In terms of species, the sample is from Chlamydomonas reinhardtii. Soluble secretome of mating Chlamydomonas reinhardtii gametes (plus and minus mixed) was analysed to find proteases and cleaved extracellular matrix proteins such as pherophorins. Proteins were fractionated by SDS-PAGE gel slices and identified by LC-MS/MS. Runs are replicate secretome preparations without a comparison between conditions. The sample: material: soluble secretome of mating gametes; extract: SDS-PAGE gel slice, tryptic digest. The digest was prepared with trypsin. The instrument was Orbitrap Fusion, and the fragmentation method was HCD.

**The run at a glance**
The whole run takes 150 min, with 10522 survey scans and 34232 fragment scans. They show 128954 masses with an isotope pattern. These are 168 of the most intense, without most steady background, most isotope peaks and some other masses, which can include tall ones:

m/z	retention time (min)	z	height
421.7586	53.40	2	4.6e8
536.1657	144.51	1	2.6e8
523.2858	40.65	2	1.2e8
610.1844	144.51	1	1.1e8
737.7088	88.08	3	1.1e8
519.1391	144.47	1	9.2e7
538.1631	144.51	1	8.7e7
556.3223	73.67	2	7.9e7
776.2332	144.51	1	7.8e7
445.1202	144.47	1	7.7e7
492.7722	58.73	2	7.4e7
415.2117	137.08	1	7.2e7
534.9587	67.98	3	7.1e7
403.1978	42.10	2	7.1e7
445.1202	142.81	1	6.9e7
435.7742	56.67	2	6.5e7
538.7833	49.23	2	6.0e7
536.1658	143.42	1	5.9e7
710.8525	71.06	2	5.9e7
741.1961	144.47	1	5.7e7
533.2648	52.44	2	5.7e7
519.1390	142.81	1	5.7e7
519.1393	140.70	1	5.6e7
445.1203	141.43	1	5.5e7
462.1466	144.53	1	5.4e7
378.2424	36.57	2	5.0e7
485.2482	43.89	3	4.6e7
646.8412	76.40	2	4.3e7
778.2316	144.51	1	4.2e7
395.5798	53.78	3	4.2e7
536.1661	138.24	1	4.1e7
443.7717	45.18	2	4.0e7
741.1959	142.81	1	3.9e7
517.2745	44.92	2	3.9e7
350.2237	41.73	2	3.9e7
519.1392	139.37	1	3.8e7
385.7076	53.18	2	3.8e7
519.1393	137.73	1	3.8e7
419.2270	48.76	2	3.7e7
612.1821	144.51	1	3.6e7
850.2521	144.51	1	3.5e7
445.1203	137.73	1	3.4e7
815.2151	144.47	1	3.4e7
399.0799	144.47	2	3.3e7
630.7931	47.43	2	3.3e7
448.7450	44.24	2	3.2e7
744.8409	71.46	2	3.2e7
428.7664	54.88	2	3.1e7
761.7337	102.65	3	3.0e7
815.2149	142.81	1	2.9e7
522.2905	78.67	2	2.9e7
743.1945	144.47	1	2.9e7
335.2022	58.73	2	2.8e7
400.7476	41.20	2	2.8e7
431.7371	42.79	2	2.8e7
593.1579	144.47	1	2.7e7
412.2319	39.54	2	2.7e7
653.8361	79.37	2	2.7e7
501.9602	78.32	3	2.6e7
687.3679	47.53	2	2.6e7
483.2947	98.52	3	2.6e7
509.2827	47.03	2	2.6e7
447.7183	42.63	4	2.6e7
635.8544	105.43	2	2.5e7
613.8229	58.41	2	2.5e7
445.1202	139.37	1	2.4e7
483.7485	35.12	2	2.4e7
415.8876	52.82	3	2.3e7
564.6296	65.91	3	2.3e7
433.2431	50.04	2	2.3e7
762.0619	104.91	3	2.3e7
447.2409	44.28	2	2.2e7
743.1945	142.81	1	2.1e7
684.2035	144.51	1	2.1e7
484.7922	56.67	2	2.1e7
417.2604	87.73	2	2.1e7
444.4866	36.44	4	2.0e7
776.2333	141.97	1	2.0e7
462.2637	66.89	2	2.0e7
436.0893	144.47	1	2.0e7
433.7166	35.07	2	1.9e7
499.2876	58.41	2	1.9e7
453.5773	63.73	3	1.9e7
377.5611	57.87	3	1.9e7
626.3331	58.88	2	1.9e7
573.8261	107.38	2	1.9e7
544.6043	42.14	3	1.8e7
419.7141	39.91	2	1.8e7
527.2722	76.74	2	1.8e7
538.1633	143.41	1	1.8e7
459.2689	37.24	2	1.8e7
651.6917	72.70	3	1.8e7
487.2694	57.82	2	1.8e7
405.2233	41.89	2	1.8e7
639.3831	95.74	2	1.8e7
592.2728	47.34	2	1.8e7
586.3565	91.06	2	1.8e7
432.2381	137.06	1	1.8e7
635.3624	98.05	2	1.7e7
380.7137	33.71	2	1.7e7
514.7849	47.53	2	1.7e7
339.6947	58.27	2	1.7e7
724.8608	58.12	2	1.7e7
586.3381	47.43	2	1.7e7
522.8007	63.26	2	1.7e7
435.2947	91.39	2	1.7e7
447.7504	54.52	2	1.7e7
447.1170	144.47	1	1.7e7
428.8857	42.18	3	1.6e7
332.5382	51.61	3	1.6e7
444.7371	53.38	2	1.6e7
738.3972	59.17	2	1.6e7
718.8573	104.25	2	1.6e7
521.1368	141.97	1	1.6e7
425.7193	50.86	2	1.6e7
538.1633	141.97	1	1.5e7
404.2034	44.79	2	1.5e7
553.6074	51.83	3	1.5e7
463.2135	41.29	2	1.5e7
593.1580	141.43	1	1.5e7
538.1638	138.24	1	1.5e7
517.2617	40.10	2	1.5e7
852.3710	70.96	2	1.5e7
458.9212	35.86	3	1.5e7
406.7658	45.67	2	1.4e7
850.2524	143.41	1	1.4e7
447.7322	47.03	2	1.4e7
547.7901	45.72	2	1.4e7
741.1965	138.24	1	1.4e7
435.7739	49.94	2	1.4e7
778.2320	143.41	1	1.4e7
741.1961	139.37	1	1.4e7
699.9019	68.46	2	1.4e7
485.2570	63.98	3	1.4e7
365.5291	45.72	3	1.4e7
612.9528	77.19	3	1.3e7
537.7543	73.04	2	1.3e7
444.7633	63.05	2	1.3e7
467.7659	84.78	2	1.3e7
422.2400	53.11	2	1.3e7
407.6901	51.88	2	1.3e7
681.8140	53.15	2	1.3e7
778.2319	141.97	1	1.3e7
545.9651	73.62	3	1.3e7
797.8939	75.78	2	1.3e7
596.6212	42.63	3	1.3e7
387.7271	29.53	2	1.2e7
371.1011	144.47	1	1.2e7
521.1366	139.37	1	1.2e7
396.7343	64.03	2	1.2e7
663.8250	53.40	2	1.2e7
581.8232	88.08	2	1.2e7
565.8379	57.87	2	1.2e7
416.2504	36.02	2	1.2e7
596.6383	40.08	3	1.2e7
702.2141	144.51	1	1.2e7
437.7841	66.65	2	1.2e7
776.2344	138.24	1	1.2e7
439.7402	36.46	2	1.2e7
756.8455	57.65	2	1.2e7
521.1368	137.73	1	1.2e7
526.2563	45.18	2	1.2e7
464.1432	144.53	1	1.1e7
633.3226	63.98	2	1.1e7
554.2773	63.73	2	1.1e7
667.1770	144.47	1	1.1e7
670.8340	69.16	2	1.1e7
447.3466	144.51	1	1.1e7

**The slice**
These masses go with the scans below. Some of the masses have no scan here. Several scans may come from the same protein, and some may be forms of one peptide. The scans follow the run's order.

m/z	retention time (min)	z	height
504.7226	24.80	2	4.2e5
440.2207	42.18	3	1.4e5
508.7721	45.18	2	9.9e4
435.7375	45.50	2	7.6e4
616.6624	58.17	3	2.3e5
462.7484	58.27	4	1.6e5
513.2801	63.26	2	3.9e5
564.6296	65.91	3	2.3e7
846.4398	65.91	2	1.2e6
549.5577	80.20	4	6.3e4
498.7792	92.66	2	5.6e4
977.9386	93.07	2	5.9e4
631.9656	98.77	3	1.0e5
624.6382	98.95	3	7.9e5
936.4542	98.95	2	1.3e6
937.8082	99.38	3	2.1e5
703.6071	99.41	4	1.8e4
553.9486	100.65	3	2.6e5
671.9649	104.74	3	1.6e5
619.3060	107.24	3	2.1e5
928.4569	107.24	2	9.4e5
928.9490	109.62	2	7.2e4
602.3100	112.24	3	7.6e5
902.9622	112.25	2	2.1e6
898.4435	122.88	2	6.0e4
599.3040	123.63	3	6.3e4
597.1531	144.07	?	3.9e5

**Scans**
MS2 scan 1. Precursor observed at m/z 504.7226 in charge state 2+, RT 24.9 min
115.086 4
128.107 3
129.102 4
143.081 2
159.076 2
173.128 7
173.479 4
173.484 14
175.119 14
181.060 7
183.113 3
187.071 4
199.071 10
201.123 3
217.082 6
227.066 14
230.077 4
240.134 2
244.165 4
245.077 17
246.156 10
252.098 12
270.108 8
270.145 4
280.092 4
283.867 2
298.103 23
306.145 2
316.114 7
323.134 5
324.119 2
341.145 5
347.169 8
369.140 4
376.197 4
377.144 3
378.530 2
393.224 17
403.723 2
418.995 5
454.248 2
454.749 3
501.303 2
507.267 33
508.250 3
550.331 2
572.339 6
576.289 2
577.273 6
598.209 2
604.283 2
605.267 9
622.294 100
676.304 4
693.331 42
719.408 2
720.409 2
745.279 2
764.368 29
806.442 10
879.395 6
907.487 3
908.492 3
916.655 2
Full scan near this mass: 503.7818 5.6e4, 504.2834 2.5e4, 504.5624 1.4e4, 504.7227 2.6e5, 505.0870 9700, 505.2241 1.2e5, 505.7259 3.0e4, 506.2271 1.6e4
Proposed sequence: EDAANN(+0.98)FAR
How sure: about even, 55%
Other possibilities: EDAAN(+0.98)NFAR [about even, 45%]
The doubt is over which residue is modified.
From: Tubulin alpha-1 chain (TUBA1, P09204) (or a close relative)
Peak identities (best match): int(AA-28) at 115.086; int(AA) at 143.081; int(DA-28) at 159.076; y1 at 175.119; int(DA) at 187.071; a2 at 217.082; b2-18 at 227.066; int(NN(+0.98)) at 230.077; b2 at 245.077; y2 at 246.156; b3-18 at 298.103; b3 at 316.114; y6^2+ at 347.169; b4-18 at 369.140; y3-17 at 376.197; int(NN(+0.98)F) at 377.144; y3 at 393.224; y4 at 508.250; b6-18 at 598.209; y5-17 at 605.267; y5 at 622.294; y6-17 at 676.304; y6 at 693.331; b7-18 at 745.279; y7 at 764.368; y8 at 879.395

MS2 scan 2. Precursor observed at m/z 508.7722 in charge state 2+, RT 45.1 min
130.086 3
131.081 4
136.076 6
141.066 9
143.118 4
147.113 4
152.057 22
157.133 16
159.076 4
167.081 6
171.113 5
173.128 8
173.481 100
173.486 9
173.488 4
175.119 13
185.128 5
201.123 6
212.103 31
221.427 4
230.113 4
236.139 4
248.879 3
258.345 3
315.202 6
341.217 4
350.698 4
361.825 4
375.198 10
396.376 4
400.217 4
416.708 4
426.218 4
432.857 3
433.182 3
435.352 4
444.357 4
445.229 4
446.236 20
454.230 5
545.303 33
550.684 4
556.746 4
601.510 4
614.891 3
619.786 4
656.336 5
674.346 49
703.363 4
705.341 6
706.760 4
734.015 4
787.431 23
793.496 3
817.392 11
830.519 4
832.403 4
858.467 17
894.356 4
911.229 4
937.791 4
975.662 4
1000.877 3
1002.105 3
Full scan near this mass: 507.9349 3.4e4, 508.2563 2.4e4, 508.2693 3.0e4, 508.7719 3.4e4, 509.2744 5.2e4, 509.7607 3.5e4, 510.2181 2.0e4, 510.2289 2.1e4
Proposed sequence: GTALEVAAER
How sure: almost certain, 99%
Other possibilities: n/a
From: hydroxymethylbilane synthase (CHLRE_02g113850v5, A0A2K3E393)
Peak identities: a2 at 131.081; b2-18 at 141.066; b2 at 159.076; y1 at 175.119; b3-18 at 212.103; b3 at 230.113; y3 at 375.198; y4 at 446.236; b5-18 at 454.230; y5 at 545.303; y6-18 at 656.336; y6 at 674.346; y7 at 787.431; y8 at 858.467

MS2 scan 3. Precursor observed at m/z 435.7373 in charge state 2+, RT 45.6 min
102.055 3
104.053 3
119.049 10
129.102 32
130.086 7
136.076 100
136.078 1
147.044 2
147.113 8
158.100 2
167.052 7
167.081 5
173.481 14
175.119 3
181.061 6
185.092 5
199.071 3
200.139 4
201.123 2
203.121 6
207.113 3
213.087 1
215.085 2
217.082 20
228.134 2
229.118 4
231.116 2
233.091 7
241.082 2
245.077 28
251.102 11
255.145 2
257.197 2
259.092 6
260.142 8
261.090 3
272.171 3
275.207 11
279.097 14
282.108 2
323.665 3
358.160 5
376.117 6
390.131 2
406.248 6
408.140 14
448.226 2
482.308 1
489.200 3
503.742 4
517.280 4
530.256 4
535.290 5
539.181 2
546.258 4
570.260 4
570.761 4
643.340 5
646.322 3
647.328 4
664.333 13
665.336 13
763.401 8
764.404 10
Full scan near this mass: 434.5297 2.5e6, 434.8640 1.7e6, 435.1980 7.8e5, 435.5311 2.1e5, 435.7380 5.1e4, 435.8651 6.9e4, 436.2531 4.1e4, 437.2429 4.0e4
Proposed sequence: NLIEEPR
How sure: highly likely, 90%
Other possibilities: n/a
From: CREG-like beta-barrel domain-containing protein (CHLRE_12g520200v5, A8J605)
Peak identities: Imm-E at 102.055; y1 at 175.119; a2 at 200.139; b2 at 228.134; y2-17 at 255.145; y2 at 272.171; y4 at 530.256; y5 at 643.340
Looks chimeric with: YDEMVEEMKK/3 at m/z 434.53, with y1 at 147.113; y2 at 275.207; b2 at 279.097; y3 at 406.248; b3 at 408.140; y4 at 535.290; b4 at 539.181; y5 at 664.333; y6 at 763.401

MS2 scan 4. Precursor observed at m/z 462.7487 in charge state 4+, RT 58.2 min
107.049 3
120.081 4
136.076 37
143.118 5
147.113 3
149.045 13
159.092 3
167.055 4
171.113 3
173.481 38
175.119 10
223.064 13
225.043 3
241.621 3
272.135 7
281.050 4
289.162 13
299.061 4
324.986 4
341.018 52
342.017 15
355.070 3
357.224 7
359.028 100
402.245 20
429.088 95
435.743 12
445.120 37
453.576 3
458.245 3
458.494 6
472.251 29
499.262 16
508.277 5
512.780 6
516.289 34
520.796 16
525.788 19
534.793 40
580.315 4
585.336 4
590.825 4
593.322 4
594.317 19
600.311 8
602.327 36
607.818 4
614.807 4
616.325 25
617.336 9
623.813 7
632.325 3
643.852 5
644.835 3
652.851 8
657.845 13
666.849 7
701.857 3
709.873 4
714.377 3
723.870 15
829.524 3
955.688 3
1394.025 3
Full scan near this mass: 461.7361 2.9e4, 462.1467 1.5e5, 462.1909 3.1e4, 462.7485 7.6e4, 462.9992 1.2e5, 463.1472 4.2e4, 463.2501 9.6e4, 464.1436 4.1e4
Proposed sequence: RSLDIERPTYTNLNR
How sure: almost certain, 99%
Other possibilities: n/a
From: Tubulin alpha-1 chain (TUBA1, P09204) (or a close relative)
Peak identities: Imm-Y at 136.076; y1 at 175.119; y2-17 at 272.135; y2 at 289.162; b3 at 357.224; y3 at 402.245; b7^2+ at 435.743; prec-18^4+ at 458.245; prec-17^4+ at 458.494; b4 at 472.251; y4-17 at 499.262; y4 at 516.289; b9-18^2+ at 525.788; b9^2+ at 534.793; b5 at 585.336; y5-17 at 600.311; b10^2+ at 616.325; y5 at 617.336; y10-17^2+ at 623.813; y10^2+ at 632.325; b11-18^2+ at 657.845; b11^2+ at 666.849; b6 at 714.377; b12^2+ at 723.870

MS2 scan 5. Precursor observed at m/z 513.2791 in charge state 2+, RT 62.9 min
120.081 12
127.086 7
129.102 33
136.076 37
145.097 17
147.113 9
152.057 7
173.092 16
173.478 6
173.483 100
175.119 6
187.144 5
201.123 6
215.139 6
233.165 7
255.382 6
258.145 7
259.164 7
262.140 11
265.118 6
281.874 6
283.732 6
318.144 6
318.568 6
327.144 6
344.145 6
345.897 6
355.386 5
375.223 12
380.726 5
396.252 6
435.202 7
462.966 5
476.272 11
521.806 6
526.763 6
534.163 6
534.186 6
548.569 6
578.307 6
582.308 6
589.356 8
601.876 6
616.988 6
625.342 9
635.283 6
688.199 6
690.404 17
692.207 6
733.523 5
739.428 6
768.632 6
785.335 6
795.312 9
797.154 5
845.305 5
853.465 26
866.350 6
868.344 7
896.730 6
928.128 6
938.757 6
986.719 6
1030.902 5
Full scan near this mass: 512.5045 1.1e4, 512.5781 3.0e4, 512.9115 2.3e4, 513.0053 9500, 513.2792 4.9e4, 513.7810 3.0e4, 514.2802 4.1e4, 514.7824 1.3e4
Proposed sequence: ATYTLTLDK
How sure: almost certain, 99%
Other possibilities: n/a
From: Tyrosine-protein kinase ephrin type A/B receptor-like domain-containing protein (CHLRE_16g650600v5, A8J9H7)
Peak identities: y1-18 at 129.102; Imm-Y at 136.076; a2 at 145.097; y1 at 147.113; b2 at 173.092; y2 at 262.140; b3-18 at 318.144; y3 at 375.223; y4 at 476.272; y5 at 589.356; y6 at 690.404; y7 at 853.465

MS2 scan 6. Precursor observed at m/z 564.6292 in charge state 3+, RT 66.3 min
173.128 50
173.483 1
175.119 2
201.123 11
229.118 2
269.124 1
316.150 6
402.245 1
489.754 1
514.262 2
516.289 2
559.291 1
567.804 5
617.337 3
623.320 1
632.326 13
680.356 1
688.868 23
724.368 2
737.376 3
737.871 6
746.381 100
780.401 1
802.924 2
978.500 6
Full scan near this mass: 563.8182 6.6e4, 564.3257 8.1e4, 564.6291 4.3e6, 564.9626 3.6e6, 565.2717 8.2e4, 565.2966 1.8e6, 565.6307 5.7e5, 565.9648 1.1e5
Relative to scan 4, this peptide measures about 156.10 Da lighter. The peaks in common include scan 4's y1, y3, y4, y5 and y10^2+. Moved by the same mass: that scan's b3 to 201.123 (b2 here), b4 to 316.150 (b3 here).
Proposed sequence: SLDIERPTYTNLNR
How sure: almost certain, 99%
Other possibilities: n/a
From: Tubulin alpha-1 chain (TUBA1, P09204) (or a close relative)
Peak identities: a2 at 173.128; y1 at 175.119; b2 at 201.123; int(LD) at 229.118; b3 at 316.150; y3 at 402.245; y8^2+ at 489.754; int(DIER) at 514.262; y4 at 516.289; y9-17^2+ at 559.291; y9^2+ at 567.804; y5 at 617.337; y10-18^2+ at 623.320; y10^2+ at 632.326; y11-17^2+ at 680.356; y11^2+ at 688.868; y12-18^2+ at 737.376; y12-17^2+ at 737.871; y12^2+ at 746.381; y6 at 780.401; y13^2+ at 802.924; y8 at 978.500

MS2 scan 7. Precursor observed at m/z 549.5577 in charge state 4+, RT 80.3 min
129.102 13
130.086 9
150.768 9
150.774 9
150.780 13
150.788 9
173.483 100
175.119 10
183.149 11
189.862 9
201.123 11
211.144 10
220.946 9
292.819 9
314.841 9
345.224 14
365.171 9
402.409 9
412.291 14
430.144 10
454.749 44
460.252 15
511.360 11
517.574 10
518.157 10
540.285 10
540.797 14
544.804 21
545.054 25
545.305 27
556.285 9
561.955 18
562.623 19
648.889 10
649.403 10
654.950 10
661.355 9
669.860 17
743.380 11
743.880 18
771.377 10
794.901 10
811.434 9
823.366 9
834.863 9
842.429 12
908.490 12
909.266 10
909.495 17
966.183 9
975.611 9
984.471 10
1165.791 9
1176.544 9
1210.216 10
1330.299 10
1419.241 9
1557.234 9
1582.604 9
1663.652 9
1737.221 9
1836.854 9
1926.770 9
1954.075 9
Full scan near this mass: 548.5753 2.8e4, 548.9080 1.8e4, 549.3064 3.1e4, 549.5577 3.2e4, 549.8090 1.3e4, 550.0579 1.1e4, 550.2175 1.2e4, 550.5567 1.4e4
Proposed sequence: KVALVPTM(+15.99)GYLHDGHLSLVK at M+1
How sure: about even, 60%
Other possibilities: n/a
From: Pantoate--beta-alanine ligase (CHLRE_02g090150v5, A0A2K3E170), if the peptide is right
Peak identities: y1-18 at 129.102; y1-17 at 130.086; b2-17 at 211.144; b4 at 412.291; b5 at 511.360; prec-18^4+ at 544.804; prec-17^4+ at 545.054; prec-17^4+ M+1 at 545.305; y15^3+ at 561.955; y12^2+ at 669.860; y13^2+ at 743.380; y13^2+ M+1 at 743.880; y15^2+ at 842.429

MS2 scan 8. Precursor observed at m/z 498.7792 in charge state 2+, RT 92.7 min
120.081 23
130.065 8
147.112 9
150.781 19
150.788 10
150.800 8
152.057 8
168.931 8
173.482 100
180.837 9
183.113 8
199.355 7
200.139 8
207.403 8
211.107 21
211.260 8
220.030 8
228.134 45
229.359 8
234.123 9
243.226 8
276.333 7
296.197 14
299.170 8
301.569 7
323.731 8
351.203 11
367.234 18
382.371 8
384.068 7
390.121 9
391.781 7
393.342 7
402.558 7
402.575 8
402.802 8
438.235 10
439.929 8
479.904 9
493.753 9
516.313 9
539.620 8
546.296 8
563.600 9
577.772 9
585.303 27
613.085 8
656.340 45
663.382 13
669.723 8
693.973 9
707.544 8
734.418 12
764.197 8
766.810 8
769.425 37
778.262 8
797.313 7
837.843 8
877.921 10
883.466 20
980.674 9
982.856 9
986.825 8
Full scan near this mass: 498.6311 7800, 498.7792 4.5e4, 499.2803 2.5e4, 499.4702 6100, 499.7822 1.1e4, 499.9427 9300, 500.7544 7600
Proposed sequence: LNLAFSGFK
How sure: almost certain, 99%
Other possibilities: n/a
From: Tyrosine-protein kinase ephrin type A/B receptor-like domain-containing protein (CHLRE_16g650600v5, A8J9H7)
Peak identities: Imm-F at 120.081; y1 at 147.112; a2 at 200.139; b2-17 at 211.107; b2 at 228.134; int(NLA) at 299.170; y3 at 351.203; y4 at 438.235; y5 at 585.303; y6 at 656.340; y7 at 769.425; y8 at 883.466

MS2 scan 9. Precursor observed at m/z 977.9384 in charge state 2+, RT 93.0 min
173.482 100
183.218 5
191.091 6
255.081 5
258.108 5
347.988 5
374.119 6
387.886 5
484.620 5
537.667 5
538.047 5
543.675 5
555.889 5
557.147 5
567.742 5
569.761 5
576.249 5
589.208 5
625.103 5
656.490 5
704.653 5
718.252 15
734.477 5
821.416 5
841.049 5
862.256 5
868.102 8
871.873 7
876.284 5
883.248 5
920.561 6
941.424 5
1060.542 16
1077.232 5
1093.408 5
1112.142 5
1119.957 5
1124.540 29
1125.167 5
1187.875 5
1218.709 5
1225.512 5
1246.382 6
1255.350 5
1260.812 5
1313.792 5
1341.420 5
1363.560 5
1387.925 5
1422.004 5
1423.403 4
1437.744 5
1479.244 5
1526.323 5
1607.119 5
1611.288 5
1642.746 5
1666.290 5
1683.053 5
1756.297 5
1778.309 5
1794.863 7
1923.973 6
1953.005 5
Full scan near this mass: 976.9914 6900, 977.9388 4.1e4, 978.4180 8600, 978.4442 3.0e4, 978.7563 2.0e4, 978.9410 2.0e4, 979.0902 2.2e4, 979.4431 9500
Proposed sequence: (+42.01)-SDESQELPVFTTAADM(+15.99)R
How sure: highly likely, 90%
Other possibilities: n/a
From: Pantoate--beta-alanine ligase (CHLRE_02g090150v5, A0A2K3E170)
Peak identities: b3 at 374.119; b5 at 589.208; b6 at 718.252; y10-64 at 1060.542; y10 at 1124.540

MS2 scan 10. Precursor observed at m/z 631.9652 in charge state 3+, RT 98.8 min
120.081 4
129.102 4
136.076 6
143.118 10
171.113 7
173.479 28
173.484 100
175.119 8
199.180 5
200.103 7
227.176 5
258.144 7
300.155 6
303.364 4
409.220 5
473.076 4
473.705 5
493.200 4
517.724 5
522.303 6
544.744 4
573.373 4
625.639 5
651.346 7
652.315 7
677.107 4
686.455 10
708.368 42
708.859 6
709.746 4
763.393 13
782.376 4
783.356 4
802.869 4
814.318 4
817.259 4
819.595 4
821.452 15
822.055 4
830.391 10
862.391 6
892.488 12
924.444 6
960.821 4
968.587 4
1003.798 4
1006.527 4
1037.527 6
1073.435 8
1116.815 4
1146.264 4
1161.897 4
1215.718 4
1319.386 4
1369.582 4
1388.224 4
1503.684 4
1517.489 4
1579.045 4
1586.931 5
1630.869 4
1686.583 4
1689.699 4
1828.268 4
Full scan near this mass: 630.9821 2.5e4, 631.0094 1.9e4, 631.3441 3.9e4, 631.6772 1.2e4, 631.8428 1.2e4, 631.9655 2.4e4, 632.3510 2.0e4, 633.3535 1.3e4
Proposed sequence: no peptide assigned

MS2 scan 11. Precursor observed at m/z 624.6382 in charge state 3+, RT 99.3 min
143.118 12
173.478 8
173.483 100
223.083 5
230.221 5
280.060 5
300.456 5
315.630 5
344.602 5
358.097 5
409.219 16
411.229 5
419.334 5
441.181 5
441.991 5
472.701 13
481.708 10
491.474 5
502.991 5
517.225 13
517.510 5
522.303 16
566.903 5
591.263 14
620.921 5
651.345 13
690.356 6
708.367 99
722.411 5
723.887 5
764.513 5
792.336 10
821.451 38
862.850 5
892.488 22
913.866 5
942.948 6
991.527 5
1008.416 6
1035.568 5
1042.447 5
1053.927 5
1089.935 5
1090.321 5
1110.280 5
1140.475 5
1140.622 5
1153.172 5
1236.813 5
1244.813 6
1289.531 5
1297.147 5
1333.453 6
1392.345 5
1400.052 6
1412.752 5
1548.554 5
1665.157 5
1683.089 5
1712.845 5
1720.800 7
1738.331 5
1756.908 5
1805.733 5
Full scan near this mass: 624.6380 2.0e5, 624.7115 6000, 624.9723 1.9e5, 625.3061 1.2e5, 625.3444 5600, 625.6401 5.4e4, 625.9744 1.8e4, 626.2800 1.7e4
Proposed sequence: AVC(+57.02)M(+15.99)ISNSTAIGEIFSR
How sure: almost certain, 99%
Other possibilities: n/a
From: Tubulin alpha-1 chain (TUBA1, P09204) (or a close relative)
Peak identities: a2 at 143.118; y3 at 409.219; y7^2+ at 411.229; y4 at 522.303; b5 at 591.263; y5 at 651.345; y6-18 at 690.356; y6 at 708.367; b7 at 792.336; y7 at 821.451; y8 at 892.488

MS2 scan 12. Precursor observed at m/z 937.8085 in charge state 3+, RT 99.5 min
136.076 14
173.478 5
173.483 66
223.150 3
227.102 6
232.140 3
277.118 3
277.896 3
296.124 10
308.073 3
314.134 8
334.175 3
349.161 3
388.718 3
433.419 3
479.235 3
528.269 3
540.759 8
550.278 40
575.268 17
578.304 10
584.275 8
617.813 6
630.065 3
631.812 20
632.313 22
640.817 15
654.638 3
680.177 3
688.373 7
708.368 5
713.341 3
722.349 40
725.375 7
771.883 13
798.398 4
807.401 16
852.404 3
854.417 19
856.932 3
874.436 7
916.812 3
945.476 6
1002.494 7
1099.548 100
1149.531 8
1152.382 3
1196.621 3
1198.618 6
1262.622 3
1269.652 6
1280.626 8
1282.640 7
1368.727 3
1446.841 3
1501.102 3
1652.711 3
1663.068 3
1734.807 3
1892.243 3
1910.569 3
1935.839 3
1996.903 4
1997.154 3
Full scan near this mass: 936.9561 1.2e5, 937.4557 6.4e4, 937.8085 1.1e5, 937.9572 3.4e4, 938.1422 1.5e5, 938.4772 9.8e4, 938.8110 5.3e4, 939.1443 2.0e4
Proposed sequence: AAGAHAVFEPESLYVAVPGAGEGSNVVGR
How sure: almost certain, 99%
Other possibilities: n/a
From: Pantoate--beta-alanine ligase (CHLRE_02g090150v5, A0A2K3E170)
Peak identities: Imm-Y at 136.076; int(EP) at 227.102; y2 at 232.140; int(FE) at 277.118; int(PES-18) at 296.124; int(PES) at 314.134; int(YVA) at 334.175; b6 at 479.235; b11^2+ at 540.759; y12^2+ at 550.278; b12-18^2+ at 575.268; b7 at 578.304; b12^2+ at 584.275; b13-18^2+ at 631.812; b13-18^2+ M+1 at 632.313; b13^2+ at 640.817; y7 at 688.373; b14-18^2+ at 713.341; b14^2+ at 722.349; b8 at 725.375; b15^2+ at 771.883; b16-18^2+ at 798.398; b16^2+ at 807.401; b9 at 854.417; b17^2+ at 856.932; y9 at 874.436; y10 at 945.476; y11 at 1002.494; y12 at 1099.548; b12-18 at 1149.531; y13 at 1198.618; b13-18 at 1262.622; y14 at 1269.652; b13 at 1280.626; y15 at 1368.727

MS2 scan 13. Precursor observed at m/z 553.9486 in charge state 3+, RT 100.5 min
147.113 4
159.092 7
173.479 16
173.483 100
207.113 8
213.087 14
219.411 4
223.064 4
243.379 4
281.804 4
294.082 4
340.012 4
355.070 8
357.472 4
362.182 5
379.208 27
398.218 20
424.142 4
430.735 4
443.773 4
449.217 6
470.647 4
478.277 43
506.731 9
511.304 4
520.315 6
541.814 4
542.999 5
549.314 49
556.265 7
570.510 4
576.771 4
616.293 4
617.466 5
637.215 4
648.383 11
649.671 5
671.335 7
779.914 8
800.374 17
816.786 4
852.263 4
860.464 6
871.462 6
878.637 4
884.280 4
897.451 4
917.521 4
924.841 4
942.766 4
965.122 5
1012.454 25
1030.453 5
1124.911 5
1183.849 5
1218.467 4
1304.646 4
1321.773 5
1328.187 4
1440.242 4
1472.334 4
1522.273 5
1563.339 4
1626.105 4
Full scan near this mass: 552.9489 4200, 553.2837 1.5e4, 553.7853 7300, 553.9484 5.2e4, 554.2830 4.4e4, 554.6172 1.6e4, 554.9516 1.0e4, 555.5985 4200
Proposed sequence: LFHIC(+57.02)EPDVAVFGR
How sure: almost certain, 99%
Other possibilities: n/a
From: Pantoate--beta-alanine ligase (CHLRE_02g090150v5, A0A2K3E170)
Peak identities: int(PD) at 213.087; y3-17 at 362.182; y3 at 379.208; b3 at 398.218; y8^2+ at 430.735; b7^2+ at 449.217; y4 at 478.277; b8^2+ at 506.731; b4 at 511.304; y5 at 549.314; b9^2+ at 556.265; y6 at 648.383; b5 at 671.335; b6 at 800.374; y8 at 860.464; b8 at 1012.454

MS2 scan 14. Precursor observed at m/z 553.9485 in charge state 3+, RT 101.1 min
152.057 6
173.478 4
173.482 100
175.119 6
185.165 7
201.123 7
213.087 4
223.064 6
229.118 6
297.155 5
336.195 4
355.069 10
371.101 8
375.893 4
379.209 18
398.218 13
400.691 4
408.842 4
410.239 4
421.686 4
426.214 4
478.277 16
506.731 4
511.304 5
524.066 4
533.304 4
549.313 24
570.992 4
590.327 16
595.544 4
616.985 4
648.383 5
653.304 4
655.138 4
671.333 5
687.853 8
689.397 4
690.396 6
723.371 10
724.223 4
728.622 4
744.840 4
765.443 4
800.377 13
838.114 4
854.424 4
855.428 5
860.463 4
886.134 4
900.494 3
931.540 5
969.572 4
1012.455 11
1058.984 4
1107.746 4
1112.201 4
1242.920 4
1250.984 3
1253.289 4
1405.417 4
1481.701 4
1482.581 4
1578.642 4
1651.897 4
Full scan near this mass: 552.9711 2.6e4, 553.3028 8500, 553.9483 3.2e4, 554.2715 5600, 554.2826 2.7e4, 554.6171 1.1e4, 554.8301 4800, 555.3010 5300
Same precursor as scan 13. Shared peaks include that scan's b6, b8, b8^2+, y3, y4, y5, y6 and y8.
Proposed sequence: LFHIC(+57.02)EPDVAVFGR
How sure: almost certain, 99%
Other possibilities: n/a
From: Pantoate--beta-alanine ligase (CHLRE_02g090150v5, A0A2K3E170)
Peak identities: y1 at 175.119; y3 at 379.209; b3 at 398.218; b6^2+ at 400.691; y4 at 478.277; b8^2+ at 506.731; b4 at 511.304; y5 at 549.313; y6 at 648.383; b5 at 671.333; b6 at 800.377; y8 at 860.463; b8 at 1012.455
Looks chimeric with: DLSELPAGAIVGSASLR/3 at m/z 552.64, with b2 at 229.118; y5 at 533.304; y6 at 590.327; y7 at 689.397; b9 at 854.424

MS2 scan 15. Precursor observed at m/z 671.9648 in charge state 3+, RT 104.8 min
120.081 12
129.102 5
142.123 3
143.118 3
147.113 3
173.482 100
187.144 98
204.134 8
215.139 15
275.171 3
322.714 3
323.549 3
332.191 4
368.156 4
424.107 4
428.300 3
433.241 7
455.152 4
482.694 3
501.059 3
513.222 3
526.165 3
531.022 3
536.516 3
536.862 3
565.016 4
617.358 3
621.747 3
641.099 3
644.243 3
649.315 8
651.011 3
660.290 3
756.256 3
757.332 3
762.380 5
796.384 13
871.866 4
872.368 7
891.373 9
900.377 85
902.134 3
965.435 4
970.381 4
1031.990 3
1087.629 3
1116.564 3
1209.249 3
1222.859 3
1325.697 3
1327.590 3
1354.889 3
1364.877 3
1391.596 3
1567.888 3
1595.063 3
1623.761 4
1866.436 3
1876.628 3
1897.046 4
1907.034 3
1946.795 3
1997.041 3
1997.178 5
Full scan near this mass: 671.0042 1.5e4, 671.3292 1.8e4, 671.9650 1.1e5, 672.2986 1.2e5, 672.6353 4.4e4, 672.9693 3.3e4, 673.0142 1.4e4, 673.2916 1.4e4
Proposed sequence: not identified

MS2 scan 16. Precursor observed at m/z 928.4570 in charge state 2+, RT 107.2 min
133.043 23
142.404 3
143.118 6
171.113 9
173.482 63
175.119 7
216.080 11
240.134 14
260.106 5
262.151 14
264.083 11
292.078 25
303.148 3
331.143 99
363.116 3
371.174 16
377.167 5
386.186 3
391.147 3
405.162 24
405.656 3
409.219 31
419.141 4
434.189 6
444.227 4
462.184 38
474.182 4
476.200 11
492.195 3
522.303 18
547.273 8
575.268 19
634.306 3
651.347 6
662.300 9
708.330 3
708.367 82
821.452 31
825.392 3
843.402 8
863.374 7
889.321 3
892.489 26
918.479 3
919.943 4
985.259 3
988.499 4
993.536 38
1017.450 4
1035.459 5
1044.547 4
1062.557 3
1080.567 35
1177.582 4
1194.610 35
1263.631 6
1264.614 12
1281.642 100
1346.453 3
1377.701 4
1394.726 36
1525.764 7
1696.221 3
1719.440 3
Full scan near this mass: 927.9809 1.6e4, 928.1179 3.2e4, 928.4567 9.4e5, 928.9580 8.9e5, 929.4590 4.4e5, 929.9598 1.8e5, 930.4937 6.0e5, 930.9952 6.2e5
Relative to scan 11, the neutral mass is about 15.99 Da lighter. The peaks in common include scan 11's y3, y4, y5, y6, y7 and y8. Moved by the same mass: scan 11's b5 to 575.268.
Proposed sequence: AVC(+57.02)MISNSTAIGEIFSR
How sure: almost certain, 99%
Other possibilities: n/a
From: Tubulin alpha-1 chain (TUBA1, P09204) (or a close relative)
Peak identities: Imm-C(cam) at 133.043; a2 at 143.118; b2 at 171.113; y1 at 175.119; int(VC(+57.02)) at 260.106; y2 at 262.151; int(C(+57.02)M-28) at 264.083; int(C(+57.02)M) at 292.078; a3 at 303.148; b3 at 331.143; int(VC(+57.02)M) at 391.147; int(C(+57.02)MI) at 405.162; y3 at 409.219; a4 at 434.189; b4 at 462.184; int(C(+57.02)MIS) at 492.195; y4 at 522.303; a5 at 547.273; b5 at 575.268; a6 at 634.306; y5 at 651.347; b6 at 662.300; y6 at 708.367; y7 at 821.452; y15^2+ at 843.402; b8 at 863.374; y8 at 892.489; prec-17^2+ at 919.943; y9 at 993.536; b10-18 at 1017.450; b10 at 1035.459; y10-18 at 1062.557; y10 at 1080.567; y11-17 at 1177.582; y11 at 1194.610; y12-18 at 1263.631; y12-17 at 1264.614; y12 at 1281.642; y13-17 at 1377.701; y13 at 1394.726; y14 at 1525.764

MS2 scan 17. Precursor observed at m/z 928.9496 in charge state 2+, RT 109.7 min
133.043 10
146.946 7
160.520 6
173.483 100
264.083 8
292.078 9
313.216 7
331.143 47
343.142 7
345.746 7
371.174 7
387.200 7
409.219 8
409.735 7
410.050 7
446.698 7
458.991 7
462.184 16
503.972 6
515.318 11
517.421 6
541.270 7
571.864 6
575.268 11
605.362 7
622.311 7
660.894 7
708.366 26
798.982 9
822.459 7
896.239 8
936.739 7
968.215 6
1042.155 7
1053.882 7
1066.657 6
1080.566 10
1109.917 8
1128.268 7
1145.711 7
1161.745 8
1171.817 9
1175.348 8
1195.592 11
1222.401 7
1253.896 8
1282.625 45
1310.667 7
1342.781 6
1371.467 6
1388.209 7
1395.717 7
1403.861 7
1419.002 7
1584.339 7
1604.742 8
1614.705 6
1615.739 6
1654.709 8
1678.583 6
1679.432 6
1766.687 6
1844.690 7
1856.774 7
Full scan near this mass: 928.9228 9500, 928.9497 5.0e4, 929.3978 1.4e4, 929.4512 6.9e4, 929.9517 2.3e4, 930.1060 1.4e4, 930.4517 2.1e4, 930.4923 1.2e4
Compared with scan 16, this peptide measures about 0.99 Da heavier. Recurring here: scan 16's b3, b4, b5, y3, y6 and y10. Shifted by that mass: that scan's y11 to 1195.592, y12 to 1282.625, y13 to 1395.717.
Proposed sequence: AVC(+57.02)MISN(+0.98)STAIGEIFSR
How sure: highly likely, 90%
Other possibilities: n/a
From: Tubulin alpha-1 chain (TUBA1, P09204) (or a close relative)
Peak identities: Imm-C(cam) at 133.043; b3 at 331.143; y3 at 409.219; b4 at 462.184; b5 at 575.268; y6 at 708.366; y10 at 1080.566; y11 at 1195.592; y12 at 1282.625; y13 at 1395.717

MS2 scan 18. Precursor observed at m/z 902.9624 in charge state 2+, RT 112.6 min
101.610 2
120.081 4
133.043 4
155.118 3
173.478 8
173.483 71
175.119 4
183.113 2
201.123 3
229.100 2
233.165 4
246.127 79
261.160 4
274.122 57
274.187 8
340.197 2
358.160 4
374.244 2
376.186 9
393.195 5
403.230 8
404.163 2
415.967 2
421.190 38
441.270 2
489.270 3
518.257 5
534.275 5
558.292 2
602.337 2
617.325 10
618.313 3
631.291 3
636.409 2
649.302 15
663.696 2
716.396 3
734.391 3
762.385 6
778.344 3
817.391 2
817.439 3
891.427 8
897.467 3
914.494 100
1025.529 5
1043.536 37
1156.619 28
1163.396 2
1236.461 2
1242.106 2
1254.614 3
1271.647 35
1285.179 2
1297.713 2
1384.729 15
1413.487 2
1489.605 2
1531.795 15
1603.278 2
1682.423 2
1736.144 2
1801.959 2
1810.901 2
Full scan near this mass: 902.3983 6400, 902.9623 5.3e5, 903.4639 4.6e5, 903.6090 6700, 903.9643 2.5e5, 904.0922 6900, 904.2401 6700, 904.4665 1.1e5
Proposed sequence: C(+57.02)IFLDLEPTVVDEVR
How sure: almost certain, 99%
Other possibilities: n/a
From: Tubulin alpha-1 chain (TUBA1, P09204) (or a close relative)
Peak identities: Imm-F at 120.081; a1 at 133.043; y1 at 175.119; int(TV-18) at 183.113; int(TV) at 201.123; int(IF-28) at 233.165; a2 at 246.127; int(IF) at 261.160; b2 at 274.122; y2 at 274.187; int(DLE) at 358.160; int(IFL) at 374.244; int(FLD) at 376.186; a3 at 393.195; y3 at 403.230; b3 at 421.190; int(IFLD) at 489.270; y4 at 518.257; b4 at 534.275; y5 at 617.325; b5-18 at 631.291; b5 at 649.302; y6 at 716.396; a6 at 734.391; b6 at 762.385; y7 at 817.439; b7 at 891.427; y8-17 at 897.467; y8 at 914.494; y9-18 at 1025.529; y9 at 1043.536; y10 at 1156.619; y11-17 at 1254.614; y11 at 1271.647; y12 at 1384.729; y13 at 1531.795

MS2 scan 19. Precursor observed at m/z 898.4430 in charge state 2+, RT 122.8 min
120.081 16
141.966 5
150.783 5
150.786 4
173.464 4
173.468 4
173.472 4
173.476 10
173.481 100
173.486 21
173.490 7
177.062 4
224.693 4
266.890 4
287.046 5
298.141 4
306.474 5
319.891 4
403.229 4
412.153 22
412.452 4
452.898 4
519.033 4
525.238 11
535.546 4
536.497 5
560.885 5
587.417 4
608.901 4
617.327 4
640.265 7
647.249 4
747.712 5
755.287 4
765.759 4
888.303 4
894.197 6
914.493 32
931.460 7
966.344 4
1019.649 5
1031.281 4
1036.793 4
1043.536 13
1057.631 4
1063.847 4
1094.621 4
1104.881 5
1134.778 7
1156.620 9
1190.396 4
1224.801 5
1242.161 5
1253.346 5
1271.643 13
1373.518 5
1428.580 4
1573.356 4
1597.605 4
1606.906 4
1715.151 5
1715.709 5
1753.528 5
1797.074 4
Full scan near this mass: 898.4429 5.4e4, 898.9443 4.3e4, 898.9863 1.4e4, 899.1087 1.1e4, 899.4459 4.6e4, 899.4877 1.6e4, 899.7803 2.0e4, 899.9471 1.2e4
Against scan 18, this peptide measures about 9.04 Da lighter. Recurring here: that scan's y3, y5, y8, y9, y10 and y11. Shifted by that mass: scan 18's b3 to 412.153, b4 to 525.238, b5 to 640.265.
Proposed sequence: C(+47.98)IFLDLEPTVVDEVR
How sure: highly likely, 85%
Other possibilities: n/a
From: Tubulin alpha-1 chain (TUBA1, P09204) (or a close relative)
Peak identities: Imm-F at 120.081; y3 at 403.229; b3 at 412.153; b4 at 525.238; y5 at 617.327; b5 at 640.265; y8 at 914.493; y9 at 1043.536; y10 at 1156.620; y11 at 1271.643

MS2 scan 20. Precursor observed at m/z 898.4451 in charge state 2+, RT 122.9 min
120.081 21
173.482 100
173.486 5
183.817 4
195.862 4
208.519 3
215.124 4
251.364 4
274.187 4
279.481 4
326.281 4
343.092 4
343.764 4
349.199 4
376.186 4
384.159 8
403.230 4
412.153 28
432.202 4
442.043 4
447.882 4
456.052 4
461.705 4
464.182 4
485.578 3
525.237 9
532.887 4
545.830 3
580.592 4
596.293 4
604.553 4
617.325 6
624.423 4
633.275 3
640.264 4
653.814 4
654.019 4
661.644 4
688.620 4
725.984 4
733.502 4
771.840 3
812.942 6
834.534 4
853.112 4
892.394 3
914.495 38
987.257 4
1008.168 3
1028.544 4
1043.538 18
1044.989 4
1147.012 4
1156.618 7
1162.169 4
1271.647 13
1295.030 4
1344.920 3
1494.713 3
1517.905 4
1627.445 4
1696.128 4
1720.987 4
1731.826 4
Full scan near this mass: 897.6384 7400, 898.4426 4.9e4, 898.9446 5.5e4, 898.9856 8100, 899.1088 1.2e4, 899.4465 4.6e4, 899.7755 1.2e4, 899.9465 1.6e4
Same precursor as scan 19 and at about the same time. The peaks in common include scan 19's b4, b5, y3, y5, y8, y9, y10 and y11.
Proposed sequence: C(+47.98)IFLDLEPTVVDEVR
How sure: highly likely, 85%
Other possibilities: n/a
From: Tubulin alpha-1 chain (TUBA1, P09204) (or a close relative)
Peak identities: Imm-F at 120.081; y2 at 274.187; int(FLD) at 376.186; a3 at 384.159; y3 at 403.230; b3 at 412.153; b4 at 525.237; y5 at 617.325; b5 at 640.264; y8 at 914.495; y9 at 1043.538; y10 at 1156.618; y11 at 1271.647

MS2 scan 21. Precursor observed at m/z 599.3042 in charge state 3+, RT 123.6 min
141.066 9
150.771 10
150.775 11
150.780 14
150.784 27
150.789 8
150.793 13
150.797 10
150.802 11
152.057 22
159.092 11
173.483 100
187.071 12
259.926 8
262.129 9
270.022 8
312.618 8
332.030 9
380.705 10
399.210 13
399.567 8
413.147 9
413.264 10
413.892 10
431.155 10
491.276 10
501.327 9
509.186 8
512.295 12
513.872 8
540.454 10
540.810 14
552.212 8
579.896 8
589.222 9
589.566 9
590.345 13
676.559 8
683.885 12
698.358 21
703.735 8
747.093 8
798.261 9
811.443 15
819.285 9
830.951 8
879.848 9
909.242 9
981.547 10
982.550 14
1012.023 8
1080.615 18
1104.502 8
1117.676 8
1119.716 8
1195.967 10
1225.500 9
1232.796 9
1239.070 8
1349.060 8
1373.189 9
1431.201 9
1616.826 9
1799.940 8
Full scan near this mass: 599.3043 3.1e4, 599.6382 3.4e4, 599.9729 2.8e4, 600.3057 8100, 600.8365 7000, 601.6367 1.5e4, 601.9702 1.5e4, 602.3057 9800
Proposed sequence: ADDEWVVGLLDAISHR
How sure: almost certain, 99%
Other possibilities: n/a
From: hydroxymethylbilane synthase (CHLRE_02g113850v5, A0A2K3E393)
Peak identities: Imm-W at 159.092; b2 at 187.071; y3 at 399.210; y9^2+ at 491.276; y4 at 512.295; y10^2+ at 540.810; y11^2+ at 590.345; y6 at 698.358; y7 at 811.443; y9 at 981.547; y10 at 1080.615

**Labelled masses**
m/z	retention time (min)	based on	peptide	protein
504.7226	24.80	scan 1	EDAANN(+0.98)FAR (site uncertain)	TUBA1 (or a close relative)
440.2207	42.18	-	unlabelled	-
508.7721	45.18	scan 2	GTALEVAAER	hydroxymethylbilane synthase (A0A2K3E393)
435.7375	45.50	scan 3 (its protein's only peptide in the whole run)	NLIEEPR	CREG-like beta-barrel domain-containing protein (A8J605) (rests on one peptide)
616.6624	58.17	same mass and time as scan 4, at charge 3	RSLDIERPTYTNLNR	TUBA1 (or a close relative)
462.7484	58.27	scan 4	RSLDIERPTYTNLNR	TUBA1 (or a close relative)
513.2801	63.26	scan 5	ATYTLTLDK	Tyrosine-protein kinase ephrin type A/B receptor-like domain-containing protein (A8J9H7)
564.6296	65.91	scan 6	SLDIERPTYTNLNR	TUBA1 (or a close relative)
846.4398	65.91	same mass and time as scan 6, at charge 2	SLDIERPTYTNLNR	TUBA1 (or a close relative)
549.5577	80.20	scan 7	KVALVPTM(+15.99)GYLHDGHLSLVK at M+1 (uncertain)	Pantoate--beta-alanine ligase (A0A2K3E170), if the peptide is right
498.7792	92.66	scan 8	LNLAFSGFK	Tyrosine-protein kinase ephrin type A/B receptor-like domain-containing protein (A8J9H7)
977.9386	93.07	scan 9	(+42.01)-SDESQELPVFTTAADM(+15.99)R	Pantoate--beta-alanine ligase (A0A2K3E170)
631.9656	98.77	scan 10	unlabelled	-
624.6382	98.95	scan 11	AVC(+57.02)M(+15.99)ISNSTAIGEIFSR	TUBA1 (or a close relative)
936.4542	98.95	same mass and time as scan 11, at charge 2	AVC(+57.02)M(+15.99)ISNSTAIGEIFSR	TUBA1 (or a close relative)
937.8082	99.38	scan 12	AAGAHAVFEPESLYVAVPGAGEGSNVVGR	Pantoate--beta-alanine ligase (A0A2K3E170)
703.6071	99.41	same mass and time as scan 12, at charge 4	AAGAHAVFEPESLYVAVPGAGEGSNVVGR	Pantoate--beta-alanine ligase (A0A2K3E170)
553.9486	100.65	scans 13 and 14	LFHIC(+57.02)EPDVAVFGR	Pantoate--beta-alanine ligase (A0A2K3E170)
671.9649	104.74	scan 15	unlabelled	-
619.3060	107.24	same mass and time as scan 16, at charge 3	AVC(+57.02)MISNSTAIGEIFSR	TUBA1 (or a close relative)
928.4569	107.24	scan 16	AVC(+57.02)MISNSTAIGEIFSR	TUBA1 (or a close relative)
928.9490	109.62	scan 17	AVC(+57.02)MISN(+0.98)STAIGEIFSR	TUBA1 (or a close relative)
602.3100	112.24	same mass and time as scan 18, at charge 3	C(+57.02)IFLDLEPTVVDEVR	TUBA1 (or a close relative)
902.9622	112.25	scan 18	C(+57.02)IFLDLEPTVVDEVR	TUBA1 (or a close relative)
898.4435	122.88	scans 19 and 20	C(+47.98)IFLDLEPTVVDEVR	TUBA1 (or a close relative)
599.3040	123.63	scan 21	ADDEWVVGLLDAISHR	hydroxymethylbilane synthase (A0A2K3E393)
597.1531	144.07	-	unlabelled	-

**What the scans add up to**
- Scans 1, 4, 6, 11, 16, 17, 18, 19 and 20: 5 peptides of Tubulin alpha-1 chain (TUBA1, P09204). These scans cover residues 65-79, 97-105, 215-229 and 374-390 of its 451 residues. Each could also come from a close relative.
- Scans 2 and 21: 2 peptides of hydroxymethylbilane synthase (CHLRE_02g113850v5, A0A2K3E393). These scans cover residues 313-338 of its 441 residues.
- Scans 5 and 8: 2 peptides of Tyrosine-protein kinase ephrin type A/B receptor-like domain-containing protein (CHLRE_16g650600v5, A8J9H7). These scans cover residues 43-51 and 168-176 of its 1987 residues.
- Scans 9, 12, 13 and 14: 3 peptides of Pantoate--beta-alanine ligase (CHLRE_02g090150v5, A0A2K3E170). These scans cover residues 2-18, 91-119 and 159-172 of its 213 residues. Scan 7 may belong here too.